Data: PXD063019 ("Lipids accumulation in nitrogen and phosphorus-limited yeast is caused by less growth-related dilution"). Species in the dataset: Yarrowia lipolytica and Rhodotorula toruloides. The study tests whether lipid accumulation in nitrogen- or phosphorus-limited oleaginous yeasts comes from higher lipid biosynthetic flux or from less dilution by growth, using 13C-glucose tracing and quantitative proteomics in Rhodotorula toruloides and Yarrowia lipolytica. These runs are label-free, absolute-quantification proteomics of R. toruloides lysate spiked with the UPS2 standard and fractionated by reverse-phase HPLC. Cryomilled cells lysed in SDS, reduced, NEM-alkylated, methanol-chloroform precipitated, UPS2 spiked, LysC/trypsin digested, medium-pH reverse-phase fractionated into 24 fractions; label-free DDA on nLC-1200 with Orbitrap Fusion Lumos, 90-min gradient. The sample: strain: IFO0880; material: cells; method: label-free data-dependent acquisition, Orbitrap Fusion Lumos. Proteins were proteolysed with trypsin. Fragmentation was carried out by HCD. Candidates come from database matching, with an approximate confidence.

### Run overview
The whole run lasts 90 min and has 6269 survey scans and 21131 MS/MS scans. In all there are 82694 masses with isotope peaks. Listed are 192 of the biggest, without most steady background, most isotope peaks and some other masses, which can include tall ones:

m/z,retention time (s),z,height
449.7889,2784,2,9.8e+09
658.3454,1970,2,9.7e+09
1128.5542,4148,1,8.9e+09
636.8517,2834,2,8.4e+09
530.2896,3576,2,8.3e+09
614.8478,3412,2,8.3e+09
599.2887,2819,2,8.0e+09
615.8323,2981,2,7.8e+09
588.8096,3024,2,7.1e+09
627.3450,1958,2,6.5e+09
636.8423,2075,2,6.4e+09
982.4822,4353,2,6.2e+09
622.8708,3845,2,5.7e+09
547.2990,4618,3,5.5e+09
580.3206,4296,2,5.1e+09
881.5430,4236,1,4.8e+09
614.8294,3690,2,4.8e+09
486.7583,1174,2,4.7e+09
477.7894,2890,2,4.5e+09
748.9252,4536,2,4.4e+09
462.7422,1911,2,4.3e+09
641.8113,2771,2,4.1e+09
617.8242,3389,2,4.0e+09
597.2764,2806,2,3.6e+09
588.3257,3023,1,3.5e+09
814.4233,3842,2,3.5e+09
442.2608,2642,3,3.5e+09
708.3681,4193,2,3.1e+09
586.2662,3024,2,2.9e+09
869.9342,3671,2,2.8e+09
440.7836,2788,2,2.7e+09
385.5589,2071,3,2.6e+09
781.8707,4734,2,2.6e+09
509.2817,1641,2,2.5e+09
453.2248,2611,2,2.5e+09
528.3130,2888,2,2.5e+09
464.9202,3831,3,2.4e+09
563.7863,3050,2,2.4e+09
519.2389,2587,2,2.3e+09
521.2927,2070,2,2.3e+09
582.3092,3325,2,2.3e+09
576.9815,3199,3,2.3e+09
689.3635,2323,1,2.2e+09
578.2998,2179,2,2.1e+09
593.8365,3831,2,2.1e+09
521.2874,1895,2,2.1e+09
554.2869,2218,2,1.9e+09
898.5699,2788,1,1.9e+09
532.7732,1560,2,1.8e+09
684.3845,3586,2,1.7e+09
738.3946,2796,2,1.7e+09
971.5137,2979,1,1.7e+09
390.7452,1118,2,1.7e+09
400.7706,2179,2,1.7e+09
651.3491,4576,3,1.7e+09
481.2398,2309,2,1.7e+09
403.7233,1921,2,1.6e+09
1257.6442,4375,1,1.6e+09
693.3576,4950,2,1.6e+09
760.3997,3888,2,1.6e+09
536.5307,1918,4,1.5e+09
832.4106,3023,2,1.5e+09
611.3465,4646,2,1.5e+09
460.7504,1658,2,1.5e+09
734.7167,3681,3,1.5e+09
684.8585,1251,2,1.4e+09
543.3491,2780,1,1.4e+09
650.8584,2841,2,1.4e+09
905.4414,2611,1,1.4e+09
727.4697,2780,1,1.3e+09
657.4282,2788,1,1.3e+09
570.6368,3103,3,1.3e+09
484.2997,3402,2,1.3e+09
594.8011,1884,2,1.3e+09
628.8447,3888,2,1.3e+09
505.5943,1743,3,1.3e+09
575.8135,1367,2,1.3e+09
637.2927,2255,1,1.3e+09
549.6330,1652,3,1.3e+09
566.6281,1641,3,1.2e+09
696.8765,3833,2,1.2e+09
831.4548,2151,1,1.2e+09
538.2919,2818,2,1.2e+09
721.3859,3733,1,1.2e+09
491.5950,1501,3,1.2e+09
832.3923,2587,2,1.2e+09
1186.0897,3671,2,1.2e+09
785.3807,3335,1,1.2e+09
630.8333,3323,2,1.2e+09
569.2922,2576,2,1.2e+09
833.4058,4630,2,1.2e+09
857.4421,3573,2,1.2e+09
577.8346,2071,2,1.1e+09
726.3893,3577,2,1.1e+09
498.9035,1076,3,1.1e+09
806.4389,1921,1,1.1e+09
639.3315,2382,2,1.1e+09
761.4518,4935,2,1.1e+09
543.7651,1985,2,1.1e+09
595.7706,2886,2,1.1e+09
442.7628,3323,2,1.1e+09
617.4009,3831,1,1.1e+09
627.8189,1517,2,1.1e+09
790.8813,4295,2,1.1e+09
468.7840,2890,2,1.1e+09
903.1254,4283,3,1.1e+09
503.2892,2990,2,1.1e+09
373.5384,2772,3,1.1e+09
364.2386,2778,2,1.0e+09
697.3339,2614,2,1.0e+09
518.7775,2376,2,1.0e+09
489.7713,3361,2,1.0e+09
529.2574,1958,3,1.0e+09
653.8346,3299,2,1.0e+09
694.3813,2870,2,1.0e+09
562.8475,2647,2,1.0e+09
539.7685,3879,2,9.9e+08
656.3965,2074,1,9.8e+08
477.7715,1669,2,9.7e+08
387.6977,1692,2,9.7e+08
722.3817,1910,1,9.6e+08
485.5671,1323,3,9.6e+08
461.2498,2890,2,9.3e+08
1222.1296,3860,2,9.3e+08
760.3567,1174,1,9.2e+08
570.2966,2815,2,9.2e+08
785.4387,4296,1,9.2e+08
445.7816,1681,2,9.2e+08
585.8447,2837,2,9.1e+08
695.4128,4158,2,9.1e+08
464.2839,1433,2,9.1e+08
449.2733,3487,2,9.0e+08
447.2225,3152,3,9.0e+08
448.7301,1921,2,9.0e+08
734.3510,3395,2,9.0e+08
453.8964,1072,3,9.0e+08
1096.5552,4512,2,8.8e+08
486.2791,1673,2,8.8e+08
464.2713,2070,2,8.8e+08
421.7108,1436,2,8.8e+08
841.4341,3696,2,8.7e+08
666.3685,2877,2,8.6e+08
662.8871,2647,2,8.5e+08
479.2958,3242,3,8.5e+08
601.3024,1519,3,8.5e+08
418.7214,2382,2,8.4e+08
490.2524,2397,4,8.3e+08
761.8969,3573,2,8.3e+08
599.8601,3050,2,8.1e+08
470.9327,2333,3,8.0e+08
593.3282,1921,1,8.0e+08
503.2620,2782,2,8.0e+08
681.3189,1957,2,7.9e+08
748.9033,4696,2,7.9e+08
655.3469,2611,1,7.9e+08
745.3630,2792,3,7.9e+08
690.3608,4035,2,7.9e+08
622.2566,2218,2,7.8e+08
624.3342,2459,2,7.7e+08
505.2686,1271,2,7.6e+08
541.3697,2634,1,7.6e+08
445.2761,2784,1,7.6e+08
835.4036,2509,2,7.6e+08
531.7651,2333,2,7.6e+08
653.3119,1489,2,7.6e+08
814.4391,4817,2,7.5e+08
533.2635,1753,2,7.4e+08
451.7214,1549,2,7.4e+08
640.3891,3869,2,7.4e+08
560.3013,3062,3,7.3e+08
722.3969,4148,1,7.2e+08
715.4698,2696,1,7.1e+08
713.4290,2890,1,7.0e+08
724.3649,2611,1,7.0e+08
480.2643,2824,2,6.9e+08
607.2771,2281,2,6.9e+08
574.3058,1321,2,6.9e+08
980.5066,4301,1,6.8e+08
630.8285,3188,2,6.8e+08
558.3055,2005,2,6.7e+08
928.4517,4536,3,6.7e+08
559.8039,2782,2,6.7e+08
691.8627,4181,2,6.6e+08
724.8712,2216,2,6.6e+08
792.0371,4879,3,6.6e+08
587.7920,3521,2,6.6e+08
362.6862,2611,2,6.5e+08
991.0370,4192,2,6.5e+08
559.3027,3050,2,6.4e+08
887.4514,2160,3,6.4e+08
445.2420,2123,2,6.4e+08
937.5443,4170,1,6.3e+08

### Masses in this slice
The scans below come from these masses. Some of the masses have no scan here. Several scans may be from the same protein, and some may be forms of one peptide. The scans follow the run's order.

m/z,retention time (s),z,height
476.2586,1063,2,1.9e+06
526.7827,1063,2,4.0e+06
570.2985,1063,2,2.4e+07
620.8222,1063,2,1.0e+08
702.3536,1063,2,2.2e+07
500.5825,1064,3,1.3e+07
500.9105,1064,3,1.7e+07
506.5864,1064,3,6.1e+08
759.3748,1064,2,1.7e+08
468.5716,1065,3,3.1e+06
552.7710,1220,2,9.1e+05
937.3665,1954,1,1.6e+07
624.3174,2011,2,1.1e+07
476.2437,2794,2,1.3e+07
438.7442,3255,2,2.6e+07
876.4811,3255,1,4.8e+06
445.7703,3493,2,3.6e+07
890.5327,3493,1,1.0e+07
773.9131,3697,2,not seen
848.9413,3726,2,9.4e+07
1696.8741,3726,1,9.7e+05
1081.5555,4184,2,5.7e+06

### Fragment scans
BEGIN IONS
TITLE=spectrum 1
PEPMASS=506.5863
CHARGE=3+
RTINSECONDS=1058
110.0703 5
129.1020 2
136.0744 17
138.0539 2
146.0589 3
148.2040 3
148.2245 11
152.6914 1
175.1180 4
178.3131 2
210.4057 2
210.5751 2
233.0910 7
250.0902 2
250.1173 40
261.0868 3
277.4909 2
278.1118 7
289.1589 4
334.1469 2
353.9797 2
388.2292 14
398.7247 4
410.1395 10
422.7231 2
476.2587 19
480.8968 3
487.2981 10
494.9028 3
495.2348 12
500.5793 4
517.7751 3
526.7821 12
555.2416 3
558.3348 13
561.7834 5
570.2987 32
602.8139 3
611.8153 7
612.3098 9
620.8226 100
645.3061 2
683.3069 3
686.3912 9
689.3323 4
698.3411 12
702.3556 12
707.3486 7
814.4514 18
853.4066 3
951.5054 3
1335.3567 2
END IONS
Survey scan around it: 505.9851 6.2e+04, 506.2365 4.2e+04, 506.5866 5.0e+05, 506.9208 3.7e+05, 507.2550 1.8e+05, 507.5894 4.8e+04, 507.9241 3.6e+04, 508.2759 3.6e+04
What each peak is: 175.1180 (y1 +R), 289.1589 (y2 +N), 388.2292 (y3 +V), 487.2981 (y4 +V), 558.3348 (y5 +A), 686.3912 (y6 +Q), 814.4514 (y7 +Q), 951.5054 (y8 +H), 476.2587 (y8++), 526.7821 (y9++ +T), 570.2987 (y10++ +S), 620.8226 (y11++ +T), 702.3556 (y12++ +Y), 278.1118 (b2 +NY), 517.7751 (y9-H2O++), 561.7834 (y10-NH3++), 611.8153 (y11-H2O++), 612.3098 (y11-NH3++), 261.0868 (b2-NH3), 250.1173 (a2), 500.5793 (parent-H2O+++), 110.0703 (immonium H), 136.0744 (immonium Y)
Suggested sequence: NYTSTHQQAVVNR (confidence 0.99)

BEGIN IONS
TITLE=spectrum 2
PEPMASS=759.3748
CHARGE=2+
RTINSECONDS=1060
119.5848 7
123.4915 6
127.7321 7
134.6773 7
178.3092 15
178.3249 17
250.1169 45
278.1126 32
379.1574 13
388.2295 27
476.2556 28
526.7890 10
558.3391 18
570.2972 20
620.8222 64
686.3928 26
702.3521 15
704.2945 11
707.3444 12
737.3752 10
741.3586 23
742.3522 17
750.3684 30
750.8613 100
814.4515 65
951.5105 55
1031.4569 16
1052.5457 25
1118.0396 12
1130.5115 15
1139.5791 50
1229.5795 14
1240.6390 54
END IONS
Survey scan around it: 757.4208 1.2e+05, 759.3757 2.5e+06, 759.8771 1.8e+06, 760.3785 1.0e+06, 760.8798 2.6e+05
Same neutral mass as scan 1, in a different charge state and at about the same time. Recurring here: that scan's y6, y7, y8, y8++, y9++, y10++, y11++ and y12++.
What each peak is: 388.2295 (y3 +VNR), 558.3391 (y5 +AV), 686.3928 (y6 +Q), 814.4515 (y7 +Q), 951.5105 (y8 +H), 476.2556 (y8++), 1052.5457 (y9 +T), 526.7890 (y9++), 1139.5791 (y10 +S), 570.2972 (y10++), 1240.6390 (y11 +T), 620.8222 (y11++), 702.3521 (y12++ +Y), 278.1126 (b2 +NY), 379.1574 (b3 +T), 704.2945 (b6 +STH), 1031.4569 (b9 +QQA), 1130.5115 (b10 +V), 1229.5795 (b11 +V), 250.1169 (a2), 750.3684 (parent-H2O++), 750.8613 (parent-NH3++)
Suggested sequence: NYTSTHQQAVVNR (confidence 0.99)

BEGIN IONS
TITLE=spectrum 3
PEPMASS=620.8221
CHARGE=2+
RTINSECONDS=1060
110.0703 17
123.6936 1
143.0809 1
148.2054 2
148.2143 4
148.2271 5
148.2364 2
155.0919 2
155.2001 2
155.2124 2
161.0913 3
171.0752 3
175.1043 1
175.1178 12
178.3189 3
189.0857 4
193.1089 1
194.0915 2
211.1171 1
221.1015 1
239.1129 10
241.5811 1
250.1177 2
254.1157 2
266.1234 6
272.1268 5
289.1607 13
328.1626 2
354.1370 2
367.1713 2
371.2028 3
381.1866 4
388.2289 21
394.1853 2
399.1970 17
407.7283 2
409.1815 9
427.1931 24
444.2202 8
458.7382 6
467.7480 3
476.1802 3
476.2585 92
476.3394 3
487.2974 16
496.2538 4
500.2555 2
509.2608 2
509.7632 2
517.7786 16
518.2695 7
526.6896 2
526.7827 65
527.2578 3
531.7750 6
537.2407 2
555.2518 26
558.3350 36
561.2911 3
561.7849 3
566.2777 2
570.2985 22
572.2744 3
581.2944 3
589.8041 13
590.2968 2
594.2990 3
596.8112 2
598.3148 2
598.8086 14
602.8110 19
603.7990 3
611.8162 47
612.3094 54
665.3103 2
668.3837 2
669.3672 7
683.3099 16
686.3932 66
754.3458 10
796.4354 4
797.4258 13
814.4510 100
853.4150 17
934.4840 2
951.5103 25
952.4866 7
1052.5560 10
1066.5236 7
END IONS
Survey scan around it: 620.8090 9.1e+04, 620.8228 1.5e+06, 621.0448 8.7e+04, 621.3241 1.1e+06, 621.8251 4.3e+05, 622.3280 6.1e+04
Compared with scan 2, the neutral mass is about 277.11 Da lighter. The two peak together, so the shorter may have broken off the longer in the ion source. Recurring here: that scan's y5, y6, y7, y8, y8++, y9, y9++ and y10++. Moved by the same mass: scan 2's b6 to 427.1931 (b4 here), b9 to 754.3458 (b7 here), b10 to 853.4150 (b8 here), b11 to 952.4866 (b9 here).
What each peak is: 175.1178 (y1 +R), 289.1607 (y2 +N), 388.2289 (y3 +V), 487.2974 (y4 +V), 558.3350 (y5 +A), 686.3932 (y6 +Q), 814.4510 (y7 +Q), 407.7283 (y7++), 951.5103 (y8 +H), 476.2585 (y8++), 1052.5560 (y9 +T), 526.7827 (y9++), 570.2985 (y10++ +S), 189.0857 (b2 +TS), 427.1931 (b4 +TH), 555.2518 (b5 +Q), 683.3099 (b6 +Q), 754.3458 (b7 +A), 853.4150 (b8 +V), 952.4866 (b9 +V), 1066.5236 (b10 +N), 371.2028 (y3-NH3), 669.3672 (y6-NH3), 797.4258 (y7-NH3), 517.7786 (y9-H2O++), 518.2695 (y9-NH3++), 561.2911 (y10-H2O++), 561.7849 (y10-NH3++), 171.0752 (b2-H2O), 272.1268 (b3-H2O), 409.1815 (b4-H2O), 537.2407 (b5-H2O), 161.0913 (a2), 399.1970 (a4), 527.2578 (a5), 611.8162 (parent-H2O++), 612.3094 (parent-NH3++), 211.1171 (internal-TH-CO), 221.1015 (internal-TH-H2O), 239.1129 (internal-TH), 266.1234 (internal-HQ), 328.1626 (internal-QQA), 367.1713 (internal-THQ), 394.1853 (internal-HQQ), 110.0703 (immonium H)
Suggested sequence: TSTHQQAVVNR (confidence 0.99)

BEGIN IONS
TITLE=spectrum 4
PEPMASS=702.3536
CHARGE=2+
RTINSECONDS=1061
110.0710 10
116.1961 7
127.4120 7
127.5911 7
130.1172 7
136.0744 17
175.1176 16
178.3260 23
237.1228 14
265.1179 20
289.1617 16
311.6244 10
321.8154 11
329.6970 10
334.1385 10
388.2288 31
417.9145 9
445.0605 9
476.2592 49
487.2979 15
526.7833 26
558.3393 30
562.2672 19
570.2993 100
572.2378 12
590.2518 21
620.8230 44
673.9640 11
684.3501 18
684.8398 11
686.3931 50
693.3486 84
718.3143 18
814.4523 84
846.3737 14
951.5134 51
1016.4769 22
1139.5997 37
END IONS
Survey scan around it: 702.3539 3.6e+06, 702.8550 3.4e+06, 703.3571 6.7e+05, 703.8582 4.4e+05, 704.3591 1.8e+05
Against scan 2, this peptide measures about 114.04 Da lighter. The two peak together, so the shorter may have broken off the longer in the ion source. Shared peaks include scan 2's y6, y7, y8, y8++, y9++, y10, y10++ and y11++. Shifted by that mass: that scan's b3 to 265.1179 (b2 here), b6 to 590.2518 (b5 here), b10 to 1016.4769 (b9 here).
What each peak is: 175.1176 (y1 +R), 289.1617 (y2 +N), 388.2288 (y3 +V), 487.2979 (y4 +V), 558.3393 (y5 +A), 686.3931 (y6 +Q), 814.4523 (y7 +Q), 951.5134 (y8 +H), 476.2592 (y8++), 526.7833 (y9++ +T), 1139.5997 (y10 +S), 570.2993 (y10++), 620.8230 (y11++ +T), 265.1179 (b2 +YT), 590.2518 (b5 +STH), 718.3143 (b6 +Q), 846.3737 (b7 +Q), 1016.4769 (b9 +AV), 334.1385 (b3-H2O), 237.1228 (a2), 693.3486 (parent-H2O++), 110.0710 (immonium H), 136.0744 (immonium Y)
Suggested sequence: YTSTHQQAVVNR (confidence 0.99)

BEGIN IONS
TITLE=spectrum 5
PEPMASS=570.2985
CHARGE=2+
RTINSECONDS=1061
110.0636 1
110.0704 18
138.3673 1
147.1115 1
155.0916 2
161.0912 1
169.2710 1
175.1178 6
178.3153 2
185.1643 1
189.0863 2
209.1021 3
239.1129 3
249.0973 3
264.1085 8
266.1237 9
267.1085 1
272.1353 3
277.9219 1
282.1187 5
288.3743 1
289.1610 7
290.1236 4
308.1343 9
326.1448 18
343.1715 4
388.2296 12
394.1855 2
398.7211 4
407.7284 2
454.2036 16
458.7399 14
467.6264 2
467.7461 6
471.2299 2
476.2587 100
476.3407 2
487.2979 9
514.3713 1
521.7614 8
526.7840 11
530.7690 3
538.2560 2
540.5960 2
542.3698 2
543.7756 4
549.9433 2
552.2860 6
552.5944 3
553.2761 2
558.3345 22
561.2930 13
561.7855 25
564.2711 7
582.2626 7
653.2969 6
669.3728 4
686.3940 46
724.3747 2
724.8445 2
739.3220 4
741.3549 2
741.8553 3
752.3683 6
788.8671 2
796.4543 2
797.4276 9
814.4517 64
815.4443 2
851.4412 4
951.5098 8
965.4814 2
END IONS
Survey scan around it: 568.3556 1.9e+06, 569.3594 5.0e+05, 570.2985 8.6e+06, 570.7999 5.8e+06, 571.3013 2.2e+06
Relative to scan 3, this peptide measures about 101.05 Da lighter. The two peak together, so the shorter may have broken off the longer in the ion source. The peaks in common include that scan's y4, y5, y6, y7, y7++, y8, y8++ and y9++. Shifted by that mass: scan 3's b4 to 326.1448 (b3 here), b5 to 454.2036 (b4 here), b6 to 582.2626 (b5 here), b7 to 653.2969 (b6 here), b8 to 752.3683 (b7 here).
What each peak is: 175.1178 (y1 +R), 289.1610 (y2 +N), 388.2296 (y3 +V), 487.2979 (y4 +V), 558.3345 (y5 +A), 686.3940 (y6 +Q), 814.4517 (y7 +Q), 407.7284 (y7++), 951.5098 (y8 +H), 476.2587 (y8++), 526.7840 (y9++ +T), 189.0863 (b2 +ST), 326.1448 (b3 +H), 454.2036 (b4 +Q), 582.2626 (b5 +Q), 653.2969 (b6 +A), 752.3683 (b7 +V), 851.4412 (b8 +V), 965.4814 (b9 +N), 272.1353 (y2-NH3), 669.3728 (y6-NH3), 797.4276 (y7-NH3), 467.7461 (y8-NH3++), 308.1343 (b3-H2O), 161.0912 (a2), 724.3747 (a7), 561.2930 (parent-H2O++), 561.7855 (parent-NH3++), 239.1129 (internal-TH), 266.1237 (internal-HQ), 394.1855 (internal-HQQ), 110.0704 (immonium H)
Suggested sequence: STHQQAVVNR (confidence 0.99)

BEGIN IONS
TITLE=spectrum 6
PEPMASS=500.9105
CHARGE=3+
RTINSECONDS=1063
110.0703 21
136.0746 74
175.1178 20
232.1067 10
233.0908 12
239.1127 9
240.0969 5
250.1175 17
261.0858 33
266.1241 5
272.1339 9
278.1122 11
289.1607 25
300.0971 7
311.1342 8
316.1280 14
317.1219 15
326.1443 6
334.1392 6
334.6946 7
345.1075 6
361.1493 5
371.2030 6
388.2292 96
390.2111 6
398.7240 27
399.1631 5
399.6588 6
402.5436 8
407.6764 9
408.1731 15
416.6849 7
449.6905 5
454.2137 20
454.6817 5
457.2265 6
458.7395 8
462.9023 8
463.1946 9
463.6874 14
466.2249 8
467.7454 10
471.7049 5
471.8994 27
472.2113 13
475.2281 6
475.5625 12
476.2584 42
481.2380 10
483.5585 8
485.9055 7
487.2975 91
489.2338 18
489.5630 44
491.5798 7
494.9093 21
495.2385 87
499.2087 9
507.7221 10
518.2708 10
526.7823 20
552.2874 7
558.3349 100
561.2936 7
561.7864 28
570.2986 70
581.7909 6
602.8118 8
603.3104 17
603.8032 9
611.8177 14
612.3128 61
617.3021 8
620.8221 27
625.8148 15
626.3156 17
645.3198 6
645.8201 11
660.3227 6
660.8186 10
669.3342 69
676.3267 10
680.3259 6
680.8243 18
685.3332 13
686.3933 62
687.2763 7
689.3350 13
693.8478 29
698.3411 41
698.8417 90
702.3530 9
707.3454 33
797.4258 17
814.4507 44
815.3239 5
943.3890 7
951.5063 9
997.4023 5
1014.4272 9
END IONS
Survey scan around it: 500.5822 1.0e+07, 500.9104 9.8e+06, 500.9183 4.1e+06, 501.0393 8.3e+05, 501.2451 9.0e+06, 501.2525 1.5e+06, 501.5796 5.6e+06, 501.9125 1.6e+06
Compared with scan 2, this peptide measures about 17.03 Da lighter. The peaks in common include scan 2's y6, y7, y8, y8++, y9++, y10++, y11++ and y12++. Shifted by that mass: that scan's b2 to 261.0858, b6 to 687.2763, b9 to 1014.4272.
What each peak is: 175.1178 (y1 +R), 289.1607 (y2 +N), 388.2292 (y3 +V), 487.2975 (y4 +V), 558.3349 (y5 +A), 686.3933 (y6 +Q), 814.4507 (y7 +Q), 951.5063 (y8 +H), 476.2584 (y8++), 526.7823 (y9++ +T), 570.2986 (y10++ +S), 620.8221 (y11++ +T), 702.3530 (y12++ +Y), 261.0858 (b2 +N[Ammonia-loss]Y), 687.2763 (b6), 815.3239 (b7 +Q), 408.1731 (b7++), 943.3890 (b8 +Q), 1014.4272 (b9 +A), 272.1339 (y2-NH3), 371.2030 (y3-NH3), 797.4258 (y7-NH3), 467.7454 (y8-NH3++), 518.2708 (y9-NH3++), 561.2936 (y10-H2O++), 561.7864 (y10-NH3++), 611.8177 (y11-H2O++), 612.3128 (y11-NH3++), 345.1075 (b3-NH3), 399.1631 (b7-H2O++), 399.6588 (b7-NH3++), 463.1946 (b8-H2O++), 463.6874 (b8-NH3++), 997.4023 (b9-NH3), 233.0908 (a2), 334.1392 (a3), 494.9093 (parent-H2O+++), 495.2385 (parent-NH3+++), 239.1127 (internal-TH), 266.1241 (internal-HQ), 326.1443 (internal-STH), 110.0703 (immonium H), 136.0746 (immonium Y)
Suggested sequence: N[Ammonia-loss]YTSTHQQAVVNR (confidence 0.70)

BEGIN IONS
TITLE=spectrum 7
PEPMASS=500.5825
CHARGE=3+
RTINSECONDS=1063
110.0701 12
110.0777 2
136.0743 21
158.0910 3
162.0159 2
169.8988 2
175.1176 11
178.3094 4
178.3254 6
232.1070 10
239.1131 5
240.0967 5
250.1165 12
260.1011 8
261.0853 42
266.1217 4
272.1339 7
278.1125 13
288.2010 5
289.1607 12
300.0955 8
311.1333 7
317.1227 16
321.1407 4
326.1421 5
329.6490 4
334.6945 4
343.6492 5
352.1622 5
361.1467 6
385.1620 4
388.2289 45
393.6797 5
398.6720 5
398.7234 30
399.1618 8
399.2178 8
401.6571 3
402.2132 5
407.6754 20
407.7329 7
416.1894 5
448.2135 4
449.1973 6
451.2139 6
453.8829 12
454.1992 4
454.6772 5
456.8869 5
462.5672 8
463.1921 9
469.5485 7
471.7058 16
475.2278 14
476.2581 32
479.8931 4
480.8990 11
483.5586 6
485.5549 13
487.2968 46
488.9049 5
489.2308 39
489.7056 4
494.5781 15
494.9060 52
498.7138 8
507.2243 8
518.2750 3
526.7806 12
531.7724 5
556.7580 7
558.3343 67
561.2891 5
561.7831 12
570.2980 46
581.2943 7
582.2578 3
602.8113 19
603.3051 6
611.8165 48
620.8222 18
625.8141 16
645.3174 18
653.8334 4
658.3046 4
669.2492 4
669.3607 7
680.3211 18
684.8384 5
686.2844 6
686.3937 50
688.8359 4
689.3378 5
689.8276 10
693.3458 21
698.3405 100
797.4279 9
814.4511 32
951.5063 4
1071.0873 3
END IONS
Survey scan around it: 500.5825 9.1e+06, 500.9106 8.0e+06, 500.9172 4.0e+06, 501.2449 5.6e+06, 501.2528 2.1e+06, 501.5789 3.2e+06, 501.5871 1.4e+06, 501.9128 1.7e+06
Against scan 2, this peptide measures about 18.01 Da lighter. Shared peaks include that scan's y3, y5, y6, y7, y8, y8++, y9++ and y10++. Moved by the same mass, divided by the ion's charge: scan 2's b3 to 361.1467, b6 to 686.2844, y11++ to 611.8165, y12++ to 693.3458.
What each peak is: 175.1176 (y1 +R), 289.1607 (y2 +N), 388.2289 (y3 +V), 487.2968 (y4 +V), 558.3343 (y5 +A), 686.3937 (y6 +Q), 814.4511 (y7 +Q), 407.7329 (y7++), 951.5063 (y8 +H), 476.2581 (y8++), 526.7806 (y9++ +T), 570.2980 (y10++ +S), 611.8165 (y11++ +T[Dehydrated]), 693.3458 (y12++ +Y), 462.5672 (y12+++), 278.1125 (b2 +NY), 361.1467 (b3 +T[Dehydrated]), 686.2844 (b6 +STH), 343.6492 (b6++), 407.6754 (b7++ +Q), 471.7058 (b8++ +Q), 507.2243 (b9++ +A), 556.7580 (b10++ +V), 158.0910 (y1-NH3), 272.1339 (y2-NH3), 669.3607 (y6-NH3), 797.4279 (y7-NH3), 399.2178 (y7-NH3++), 561.2891 (y10-H2O++), 561.7831 (y10-NH3++), 602.8113 (y11-H2O++), 603.3051 (y11-NH3++), 684.8384 (y12-NH3++), 260.1011 (b2-H2O), 261.0853 (b2-NH3), 398.6720 (b7-H2O++), 399.1618 (b7-NH3++), 463.1921 (b8-NH3++), 498.7138 (b9-NH3++), 250.1165 (a2), 494.5781 (parent-H2O+++), 494.9060 (parent-NH3+++), 239.1131 (internal-TH), 266.1217 (internal-HQ), 326.1421 (internal-STH), 110.0701 (immonium H), 136.0743 (immonium Y)
Suggested sequence: NYT[Dehydrated]STHQQAVVNR (confidence 0.80); else NYTS[Dehydrated]THQQAVVNR (confidence 0.10)

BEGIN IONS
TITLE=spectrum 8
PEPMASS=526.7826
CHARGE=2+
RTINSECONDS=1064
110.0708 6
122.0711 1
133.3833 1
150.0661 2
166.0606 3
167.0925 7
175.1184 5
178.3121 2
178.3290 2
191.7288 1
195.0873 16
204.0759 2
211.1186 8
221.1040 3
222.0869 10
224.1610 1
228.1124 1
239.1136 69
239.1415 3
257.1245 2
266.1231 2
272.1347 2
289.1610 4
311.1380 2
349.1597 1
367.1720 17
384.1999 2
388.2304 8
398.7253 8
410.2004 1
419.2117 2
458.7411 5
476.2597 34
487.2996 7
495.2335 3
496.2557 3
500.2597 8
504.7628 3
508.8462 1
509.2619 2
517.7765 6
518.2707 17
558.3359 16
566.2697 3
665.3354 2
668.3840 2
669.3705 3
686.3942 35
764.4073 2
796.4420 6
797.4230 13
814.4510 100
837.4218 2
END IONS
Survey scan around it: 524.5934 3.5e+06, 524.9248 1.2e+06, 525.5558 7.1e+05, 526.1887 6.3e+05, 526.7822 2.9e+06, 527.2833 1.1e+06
Relative to scan 5, this peptide measures about 87.03 Da lighter. The two peak together, so the shorter may have broken off the longer in the ion source. Recurring here: that scan's y1, y2, y3, y4, y5, y6, y7 and y8++. Shifted by that mass: that scan's b3 to 239.1136 (b2 here), b4 to 367.1720 (b3 here), b5 to 495.2335 (b4 here), b6 to 566.2697 (b5 here), b7 to 665.3354 (b6 here).
What each peak is: 175.1184 (y1 +R), 289.1610 (y2 +N), 388.2304 (y3 +V), 487.2996 (y4 +V), 558.3359 (y5 +A), 686.3942 (y6 +Q), 814.4510 (y7 +Q), 476.2597 (y8++ +H), 239.1136 (b2 +TH), 367.1720 (b3 +Q), 495.2335 (b4 +Q), 566.2697 (b5 +A), 665.3354 (b6 +V), 764.4073 (b7 +V), 272.1347 (y2-NH3), 669.3705 (y6-NH3), 797.4230 (y7-NH3), 221.1040 (b2-H2O), 349.1597 (b3-H2O), 211.1186 (a2), 517.7765 (parent-H2O++), 518.2707 (parent-NH3++), 257.1245 (internal-QQ), 266.1231 (internal-HQ), 110.0708 (immonium H)
Suggested sequence: THQQAVVNR (confidence 0.99)

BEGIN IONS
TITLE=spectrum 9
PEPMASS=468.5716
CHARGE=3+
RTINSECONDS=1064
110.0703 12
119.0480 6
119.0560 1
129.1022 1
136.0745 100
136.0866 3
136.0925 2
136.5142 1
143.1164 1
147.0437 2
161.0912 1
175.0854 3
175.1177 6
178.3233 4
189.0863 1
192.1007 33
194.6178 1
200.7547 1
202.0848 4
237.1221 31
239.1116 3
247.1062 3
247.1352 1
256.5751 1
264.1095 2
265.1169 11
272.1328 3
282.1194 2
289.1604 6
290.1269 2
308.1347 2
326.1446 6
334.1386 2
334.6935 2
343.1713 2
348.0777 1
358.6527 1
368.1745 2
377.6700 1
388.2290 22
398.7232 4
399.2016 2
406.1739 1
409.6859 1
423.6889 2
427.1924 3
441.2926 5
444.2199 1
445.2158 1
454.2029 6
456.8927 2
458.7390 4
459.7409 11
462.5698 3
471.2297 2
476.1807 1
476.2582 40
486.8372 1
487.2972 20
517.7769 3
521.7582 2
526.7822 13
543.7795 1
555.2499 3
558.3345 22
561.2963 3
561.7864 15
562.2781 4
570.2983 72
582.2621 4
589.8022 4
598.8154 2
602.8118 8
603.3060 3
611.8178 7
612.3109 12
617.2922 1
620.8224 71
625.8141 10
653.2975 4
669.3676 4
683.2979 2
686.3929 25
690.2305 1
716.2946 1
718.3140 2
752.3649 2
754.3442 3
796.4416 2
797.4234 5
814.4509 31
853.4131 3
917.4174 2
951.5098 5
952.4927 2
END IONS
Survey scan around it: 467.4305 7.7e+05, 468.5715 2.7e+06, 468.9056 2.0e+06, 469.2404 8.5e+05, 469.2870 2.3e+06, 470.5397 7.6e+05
The same neutral mass as scan 4, in a different charge state and at about the same time. The peaks in common include scan 4's y5, y6, y7, y8, y8++, y9++, y10++ and y11++.
What each peak is: 175.1177 (y1 +R), 289.1604 (y2 +N), 388.2290 (y3 +V), 194.6178 (y3++), 487.2972 (y4 +V), 558.3345 (y5 +A), 686.3929 (y6 +Q), 814.4509 (y7 +Q), 951.5098 (y8 +H), 476.2582 (y8++), 526.7822 (y9++ +T), 570.2983 (y10++ +S), 620.8224 (y11++ +T), 265.1169 (b2 +YT), 718.3140 (b6), 423.6889 (b7++ +Q), 917.4174 (b8 +A), 272.1328 (y2-NH3), 669.3676 (y6-NH3), 797.4234 (y7-NH3), 517.7769 (y9-H2O++), 561.2963 (y10-H2O++), 561.7864 (y10-NH3++), 611.8178 (y11-H2O++), 612.3109 (y11-NH3++), 247.1062 (b2-H2O), 334.1386 (b3-H2O), 237.1221 (a2), 462.5698 (parent-H2O+++), 161.0912 (internal-TS-CO), 189.0863 (internal-TS), 239.1116 (internal-TH), 308.1347 (internal-STH-H2O), 326.1446 (internal-STH), 427.1924 (internal-TSTH), 454.2029 (internal-STHQ), 110.0703 (immonium H), 136.0745 (immonium Y)
Suggested sequence: YTSTHQQAVVNR (confidence 0.99)

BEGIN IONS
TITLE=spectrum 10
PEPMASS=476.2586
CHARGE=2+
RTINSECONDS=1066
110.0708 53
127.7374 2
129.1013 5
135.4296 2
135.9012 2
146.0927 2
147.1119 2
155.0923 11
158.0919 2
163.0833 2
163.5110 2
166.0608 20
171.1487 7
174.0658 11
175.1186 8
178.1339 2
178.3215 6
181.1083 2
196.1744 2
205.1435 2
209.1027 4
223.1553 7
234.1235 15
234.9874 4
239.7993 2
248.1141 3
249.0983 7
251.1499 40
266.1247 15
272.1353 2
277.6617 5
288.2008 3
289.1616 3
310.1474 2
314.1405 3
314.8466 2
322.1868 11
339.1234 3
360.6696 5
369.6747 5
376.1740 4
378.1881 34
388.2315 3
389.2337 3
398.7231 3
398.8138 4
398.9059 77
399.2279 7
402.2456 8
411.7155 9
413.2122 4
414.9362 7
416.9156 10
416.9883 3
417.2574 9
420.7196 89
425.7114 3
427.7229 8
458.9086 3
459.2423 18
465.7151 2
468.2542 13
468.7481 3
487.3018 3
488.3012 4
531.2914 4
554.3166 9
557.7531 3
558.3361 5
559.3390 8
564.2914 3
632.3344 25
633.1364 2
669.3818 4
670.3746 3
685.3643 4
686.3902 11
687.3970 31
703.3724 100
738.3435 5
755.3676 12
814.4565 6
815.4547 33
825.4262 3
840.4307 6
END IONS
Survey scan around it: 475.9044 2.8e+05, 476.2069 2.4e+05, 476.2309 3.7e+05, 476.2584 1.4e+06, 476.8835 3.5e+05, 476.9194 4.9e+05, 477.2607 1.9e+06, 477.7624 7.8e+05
Compared with scan 8, the neutral mass is about 101.05 Da lighter. The two peak together, so the shorter may have broken off the longer in the ion source. Shared peaks include scan 8's y1, y2, y3, y4, y5, y6 and y7. Moved by the same mass: scan 8's b3 to 266.1247 (b2 here), b6 to 564.2914 (b5 here).
What each peak is: 175.1186 (y1 +R), 289.1616 (y2 +N), 388.2315 (y3 +V), 487.3018 (y4 +V), 558.3361 (y5 +A), 686.3902 (y6 +Q), 814.4565 (y7 +Q), 266.1247 (b2 +HQ), 564.2914 (b5 +QAV), 158.0919 (y1-NH3), 272.1353 (y2-NH3), 248.1141 (b2-H2O), 249.0983 (b2-NH3), 376.1740 (b3-H2O), 110.0708 (immonium H)
Suggested sequence: HQQAVVNR (confidence 0.90)

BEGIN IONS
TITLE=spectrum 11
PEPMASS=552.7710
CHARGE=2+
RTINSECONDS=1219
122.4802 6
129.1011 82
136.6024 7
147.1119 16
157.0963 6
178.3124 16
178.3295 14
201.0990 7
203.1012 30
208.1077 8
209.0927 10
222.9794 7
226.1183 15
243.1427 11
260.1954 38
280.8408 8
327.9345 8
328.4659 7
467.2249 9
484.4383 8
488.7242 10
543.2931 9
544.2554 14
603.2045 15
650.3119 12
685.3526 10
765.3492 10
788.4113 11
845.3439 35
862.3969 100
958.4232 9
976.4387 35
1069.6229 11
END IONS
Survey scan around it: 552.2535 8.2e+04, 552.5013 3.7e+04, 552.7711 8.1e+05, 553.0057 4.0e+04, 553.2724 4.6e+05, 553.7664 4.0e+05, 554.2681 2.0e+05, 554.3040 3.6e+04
What each peak is: 147.1119 (y1 +K), 260.1954 (y2 +L), 650.3119 (y6), 765.3492 (y7 +D), 862.3969 (y8 +P), 976.4387 (y9 +N), 488.7242 (y9++), 243.1427 (b2 +KN), 845.3439 (b8), 958.4232 (b9 +L), 129.1011 (y1-H2O), 226.1183 (b2-NH3), 544.2554 (parent-NH3++), 603.2045 (internal-PDGSMD)
Suggested sequence: KNPDGSMDLK (confidence 0.99)

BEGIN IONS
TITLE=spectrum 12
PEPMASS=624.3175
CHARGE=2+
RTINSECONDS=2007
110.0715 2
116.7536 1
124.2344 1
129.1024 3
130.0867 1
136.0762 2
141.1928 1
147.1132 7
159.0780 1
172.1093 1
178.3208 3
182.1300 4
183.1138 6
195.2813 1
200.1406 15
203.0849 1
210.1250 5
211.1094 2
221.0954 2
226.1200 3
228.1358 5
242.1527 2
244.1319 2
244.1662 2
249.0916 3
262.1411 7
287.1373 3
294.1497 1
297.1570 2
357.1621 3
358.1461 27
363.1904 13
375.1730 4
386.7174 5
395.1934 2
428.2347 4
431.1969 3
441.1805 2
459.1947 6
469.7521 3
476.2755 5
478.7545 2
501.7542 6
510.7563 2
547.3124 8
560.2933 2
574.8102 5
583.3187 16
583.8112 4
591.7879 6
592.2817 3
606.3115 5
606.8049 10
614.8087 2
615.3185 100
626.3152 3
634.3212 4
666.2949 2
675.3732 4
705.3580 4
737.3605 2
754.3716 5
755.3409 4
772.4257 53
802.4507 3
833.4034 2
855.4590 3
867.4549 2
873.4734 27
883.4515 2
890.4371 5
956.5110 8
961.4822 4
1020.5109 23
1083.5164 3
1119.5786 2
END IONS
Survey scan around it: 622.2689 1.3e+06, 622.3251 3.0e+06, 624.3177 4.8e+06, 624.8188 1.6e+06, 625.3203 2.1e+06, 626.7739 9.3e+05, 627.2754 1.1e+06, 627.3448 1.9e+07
What each peak is: 147.1132 (y1 +K), 262.1411 (y2 +D), 363.1904 (y3 +T), 476.2755 (y4 +L), 547.3124 (y5 +A), 675.3732 (y6 +Q), 772.4257 (y7 +P), 386.7174 (y7++), 873.4734 (y8 +T), 1020.5109 (y9 +M[Oxidation]), 510.7563 (y9++), 1119.5786 (y10 +V), 560.2933 (y10++), 228.1358 (b2 +QV), 375.1730 (b3 +M[Oxidation]), 129.1024 (y1-H2O), 130.0867 (y1-NH3), 244.1319 (y2-H2O), 855.4590 (y8-H2O), 428.2347 (y8-H2O++), 956.5110 (y9-CH4SO), 501.7542 (y9-H2O++), 210.1250 (b2-H2O), 211.1094 (b2-NH3), 357.1621 (b3-H2O), 358.1461 (b3-NH3), 459.1947 (b4-NH3), 755.3409 (b7-NH3), 1083.5164 (b10-H2O), 200.1406 (a2), 615.3185 (parent-H2O++), 221.0954 (internal-M[Oxidation]T-CO), 226.1200 (internal-PQ), 249.0916 (internal-M[Oxidation]T), 297.1570 (internal-PQA), 626.3152 (internal-PQALTD)
Suggested sequence: QVM[Oxidation]TPQALTDK (confidence 0.99)

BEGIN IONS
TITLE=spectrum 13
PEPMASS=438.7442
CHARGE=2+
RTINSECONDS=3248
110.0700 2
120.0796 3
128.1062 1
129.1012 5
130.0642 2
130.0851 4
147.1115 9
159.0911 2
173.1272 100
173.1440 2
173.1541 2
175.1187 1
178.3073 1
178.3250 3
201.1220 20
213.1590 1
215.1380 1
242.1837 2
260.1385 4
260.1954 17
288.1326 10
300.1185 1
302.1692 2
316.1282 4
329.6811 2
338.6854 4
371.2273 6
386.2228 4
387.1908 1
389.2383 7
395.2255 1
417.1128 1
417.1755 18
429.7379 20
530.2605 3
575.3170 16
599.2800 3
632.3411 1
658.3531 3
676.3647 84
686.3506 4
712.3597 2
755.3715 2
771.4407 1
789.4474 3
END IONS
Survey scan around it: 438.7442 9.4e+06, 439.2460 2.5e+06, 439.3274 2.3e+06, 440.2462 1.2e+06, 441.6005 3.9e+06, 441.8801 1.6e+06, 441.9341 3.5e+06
What each peak is: 147.1115 (y1 +K), 260.1954 (y2 +I), 389.2383 (y3 +E), 575.3170 (y4 +W), 676.3647 (y5 +T), 338.6854 (y5++), 789.4474 (y6 +L), 395.2255 (y6++), 201.1220 (b2 +SL), 302.1692 (b3 +T), 129.1012 (y1-H2O), 130.0851 (y1-NH3), 242.1837 (y2-H2O), 371.2273 (y3-H2O), 658.3531 (y5-H2O), 329.6811 (y5-H2O++), 771.4407 (y6-H2O), 386.2228 (y6-H2O++), 599.2800 (b5-H2O), 712.3597 (b6-H2O), 173.1272 (a2), 429.7379 (parent-H2O++), 215.1380 (internal-LT), 260.1385 (internal-TW-CO), 288.1326 (internal-TW), 316.1282 (internal-WE), 417.1755 (internal-TWE), 530.2605 (internal-LTWE), 159.0911 (immonium W)
Suggested sequence: SLTWEIK (confidence 0.95)

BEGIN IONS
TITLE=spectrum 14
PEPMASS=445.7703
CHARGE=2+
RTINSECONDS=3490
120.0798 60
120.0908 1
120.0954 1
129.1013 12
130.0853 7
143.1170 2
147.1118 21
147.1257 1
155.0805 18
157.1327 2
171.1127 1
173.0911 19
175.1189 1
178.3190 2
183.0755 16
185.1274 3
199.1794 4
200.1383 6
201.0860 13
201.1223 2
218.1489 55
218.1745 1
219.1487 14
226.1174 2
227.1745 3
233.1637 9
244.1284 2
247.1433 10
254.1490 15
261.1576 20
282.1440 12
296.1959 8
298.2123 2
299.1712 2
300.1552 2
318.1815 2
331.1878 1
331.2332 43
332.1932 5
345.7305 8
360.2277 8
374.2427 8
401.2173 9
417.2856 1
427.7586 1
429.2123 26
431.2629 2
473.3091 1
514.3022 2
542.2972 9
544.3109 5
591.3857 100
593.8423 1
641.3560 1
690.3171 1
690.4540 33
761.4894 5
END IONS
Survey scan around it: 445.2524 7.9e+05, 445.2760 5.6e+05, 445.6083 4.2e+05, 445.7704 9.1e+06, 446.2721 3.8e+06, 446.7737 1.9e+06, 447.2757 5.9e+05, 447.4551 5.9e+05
What each peak is: 147.1118 (y1 +K), 218.1489 (y2 +A), 331.2332 (y3 +I), 591.3857 (y5 +FL), 296.1959 (y5++), 690.4540 (y6 +V), 345.7305 (y6++), 761.4894 (y7 +A), 201.0860 (b2 +EA), 300.1552 (b3 +V), 129.1013 (y1-H2O), 130.0853 (y1-NH3), 200.1383 (y2-H2O), 201.1223 (y2-NH3), 183.0755 (b2-H2O), 282.1440 (b3-H2O), 429.2123 (b4-H2O), 542.2972 (b5-H2O), 173.0911 (a2), 143.1170 (internal-AV-CO), 157.1327 (internal-IA-CO), 171.1127 (internal-AV), 185.1274 (internal-IA), 199.1794 (internal-LI-CO), 219.1487 (internal-VF-CO), 227.1745 (internal-LI), 233.1637 (internal-FL-CO), 247.1433 (internal-VF), 261.1576 (internal-FL), 298.2123 (internal-LIA), 318.1815 (internal-AVF), 360.2277 (internal-VFL), 374.2427 (internal-FLI), 431.2629 (internal-AVFL), 473.3091 (internal-VFLI), 120.0798 (immonium F)
Suggested sequence: EAVFLIAK (confidence 0.99)

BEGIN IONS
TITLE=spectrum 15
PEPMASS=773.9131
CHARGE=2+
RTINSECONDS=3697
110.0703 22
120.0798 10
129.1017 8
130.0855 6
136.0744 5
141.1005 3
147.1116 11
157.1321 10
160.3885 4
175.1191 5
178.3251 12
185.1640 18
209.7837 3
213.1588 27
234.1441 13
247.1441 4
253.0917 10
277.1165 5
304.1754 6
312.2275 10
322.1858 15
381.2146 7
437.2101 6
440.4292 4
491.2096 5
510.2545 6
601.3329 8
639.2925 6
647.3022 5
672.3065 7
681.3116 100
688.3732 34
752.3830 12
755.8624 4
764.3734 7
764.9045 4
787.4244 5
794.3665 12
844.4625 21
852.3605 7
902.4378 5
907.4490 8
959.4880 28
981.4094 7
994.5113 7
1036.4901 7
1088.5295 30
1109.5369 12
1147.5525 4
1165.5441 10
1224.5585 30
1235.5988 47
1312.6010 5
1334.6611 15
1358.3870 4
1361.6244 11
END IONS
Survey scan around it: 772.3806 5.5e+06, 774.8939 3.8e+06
What each peak is: 175.1191 (y1 +R), 688.3732 (y7), 844.4625 (y9 +GV), 959.4880 (y10 +D), 1088.5295 (y11 +E), 1235.5988 (y12 +F), 1334.6611 (y13 +V), 213.1588 (b2 +VL), 312.2275 (b3 +V), 185.1640 (a2), 764.9045 (parent-H2O++), 491.2096 (internal-VFED), 120.0798 (immonium F)
Suggested sequence: VLVFEDGVSGVQAAR (confidence 0.99)
Likely interfering peptide: AIHDDEILEEFSK (2+), giving 147.1116 (y1), 234.1441 (y2), 322.1858 (b3), 381.2146 (y3), 437.2101 (b4), 510.2545 (y4), 639.2925 (y5), 752.3830 (y6), 794.3665 (b7), 907.4490 (b8), 994.5113 (y8), 1036.4901 (b9), 1109.5369 (y9), 1224.5585 (y10), 1312.6010 (b11), 1361.6244 (y11)

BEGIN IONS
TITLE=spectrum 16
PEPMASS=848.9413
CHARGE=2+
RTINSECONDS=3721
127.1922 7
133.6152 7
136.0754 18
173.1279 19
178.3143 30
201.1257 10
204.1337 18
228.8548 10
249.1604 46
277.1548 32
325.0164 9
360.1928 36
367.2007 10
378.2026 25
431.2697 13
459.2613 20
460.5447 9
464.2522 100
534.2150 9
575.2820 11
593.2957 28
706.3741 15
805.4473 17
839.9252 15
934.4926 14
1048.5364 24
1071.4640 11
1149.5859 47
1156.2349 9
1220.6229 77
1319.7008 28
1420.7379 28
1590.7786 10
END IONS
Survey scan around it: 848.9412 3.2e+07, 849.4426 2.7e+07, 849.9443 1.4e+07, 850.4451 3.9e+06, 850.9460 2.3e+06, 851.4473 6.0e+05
What each peak is: 204.1337 (y2 +GK), 367.2007 (y3 +Y), 464.2522 (y4 +P), 593.2957 (y5 +E), 706.3741 (y6 +L), 805.4473 (y7 +V), 934.4926 (y8 +E), 1048.5364 (y9 +N), 1149.5859 (y10 +T), 1220.6229 (y11 +A), 1319.7008 (y12 +V), 1420.7379 (y13 +T), 277.1548 (b2 +LY), 378.2026 (b3 +T), 360.1928 (b3-H2O), 459.2613 (b4-H2O), 249.1604 (a2), 173.1279 (internal-TV-CO), 201.1257 (internal-TV), 136.0754 (immonium Y)
Suggested sequence: LYTVATNEVLEPYGK (confidence 0.99)

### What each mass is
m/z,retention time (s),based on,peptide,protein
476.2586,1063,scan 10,HQQAVVNR,RHTO0S04e11034g1_1 (A0A061AQL6)
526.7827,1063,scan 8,THQQAVVNR,RHTO0S04e11034g1_1 (A0A061AQL6)
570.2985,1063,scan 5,STHQQAVVNR,RHTO0S04e11034g1_1 (A0A061AQL6)
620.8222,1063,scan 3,TSTHQQAVVNR,RHTO0S04e11034g1_1 (A0A061AQL6)
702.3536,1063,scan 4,YTSTHQQAVVNR,RHTO0S04e11034g1_1 (A0A061AQL6)
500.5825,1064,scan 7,NYT[Dehydrated]STHQQAVVNR (site uncertain),RHTO0S04e11034g1_1 (A0A061AQL6)
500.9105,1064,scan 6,N[Ammonia-loss]YTSTHQQAVVNR (uncertain),"RHTO0S04e11034g1_1 (A0A061AQL6), if the peptide is right"
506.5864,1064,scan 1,NYTSTHQQAVVNR,RHTO0S04e11034g1_1 (A0A061AQL6)
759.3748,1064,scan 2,NYTSTHQQAVVNR,RHTO0S04e11034g1_1 (A0A061AQL6)
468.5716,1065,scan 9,YTSTHQQAVVNR,RHTO0S04e11034g1_1 (A0A061AQL6)
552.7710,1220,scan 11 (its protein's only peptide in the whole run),KNPDGSMDLK,SUMO-conjugating enzyme UBC9 (A0A511K933) (rests on one peptide)
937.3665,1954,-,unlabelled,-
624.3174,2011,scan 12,QVM[Oxidation]TPQALTDK,RHTO0S04e11034g1_1 (A0A061AQL6)
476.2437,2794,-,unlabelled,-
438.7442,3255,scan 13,SLTWEIK,Hydrolase (A0A0K3CC38)
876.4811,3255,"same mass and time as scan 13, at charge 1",SLTWEIK,Hydrolase (A0A0K3CC38)
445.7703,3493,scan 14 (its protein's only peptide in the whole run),EAVFLIAK,RHTO0S06e00254g1_1 (A0A061B2N3) (rests on one peptide)
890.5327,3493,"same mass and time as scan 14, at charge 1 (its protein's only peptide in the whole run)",EAVFLIAK,RHTO0S06e00254g1_1 (A0A061B2N3) (rests on one peptide)
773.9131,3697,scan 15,VLVFEDGVSGVQAAR,Hydrolase (A0A0K3CC38)
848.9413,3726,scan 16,LYTVATNEVLEPYGK,Hydrolase (A0A0K3CC38)
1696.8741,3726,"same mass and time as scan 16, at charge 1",LYTVATNEVLEPYGK,Hydrolase (A0A0K3CC38)
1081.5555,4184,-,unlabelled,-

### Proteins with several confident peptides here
- Scans 1, 2, 3, 4, 5, 7, 8, 9, 10 and 12: 7 peptides of RHTO0S04e11034g1_1 (RHTO0S_04e11034g, A0A061AQL6). These scans cover residues 176-186 and 232-244 of its 248 residues. Scan 6 may belong here too.
- Scans 13, 15 and 16: 3 peptides of Hydrolase (FGENESH: predicted gene_6.62, A0A0K3CC38). These scans cover residues 51-72 and 201-215 of its 262 residues.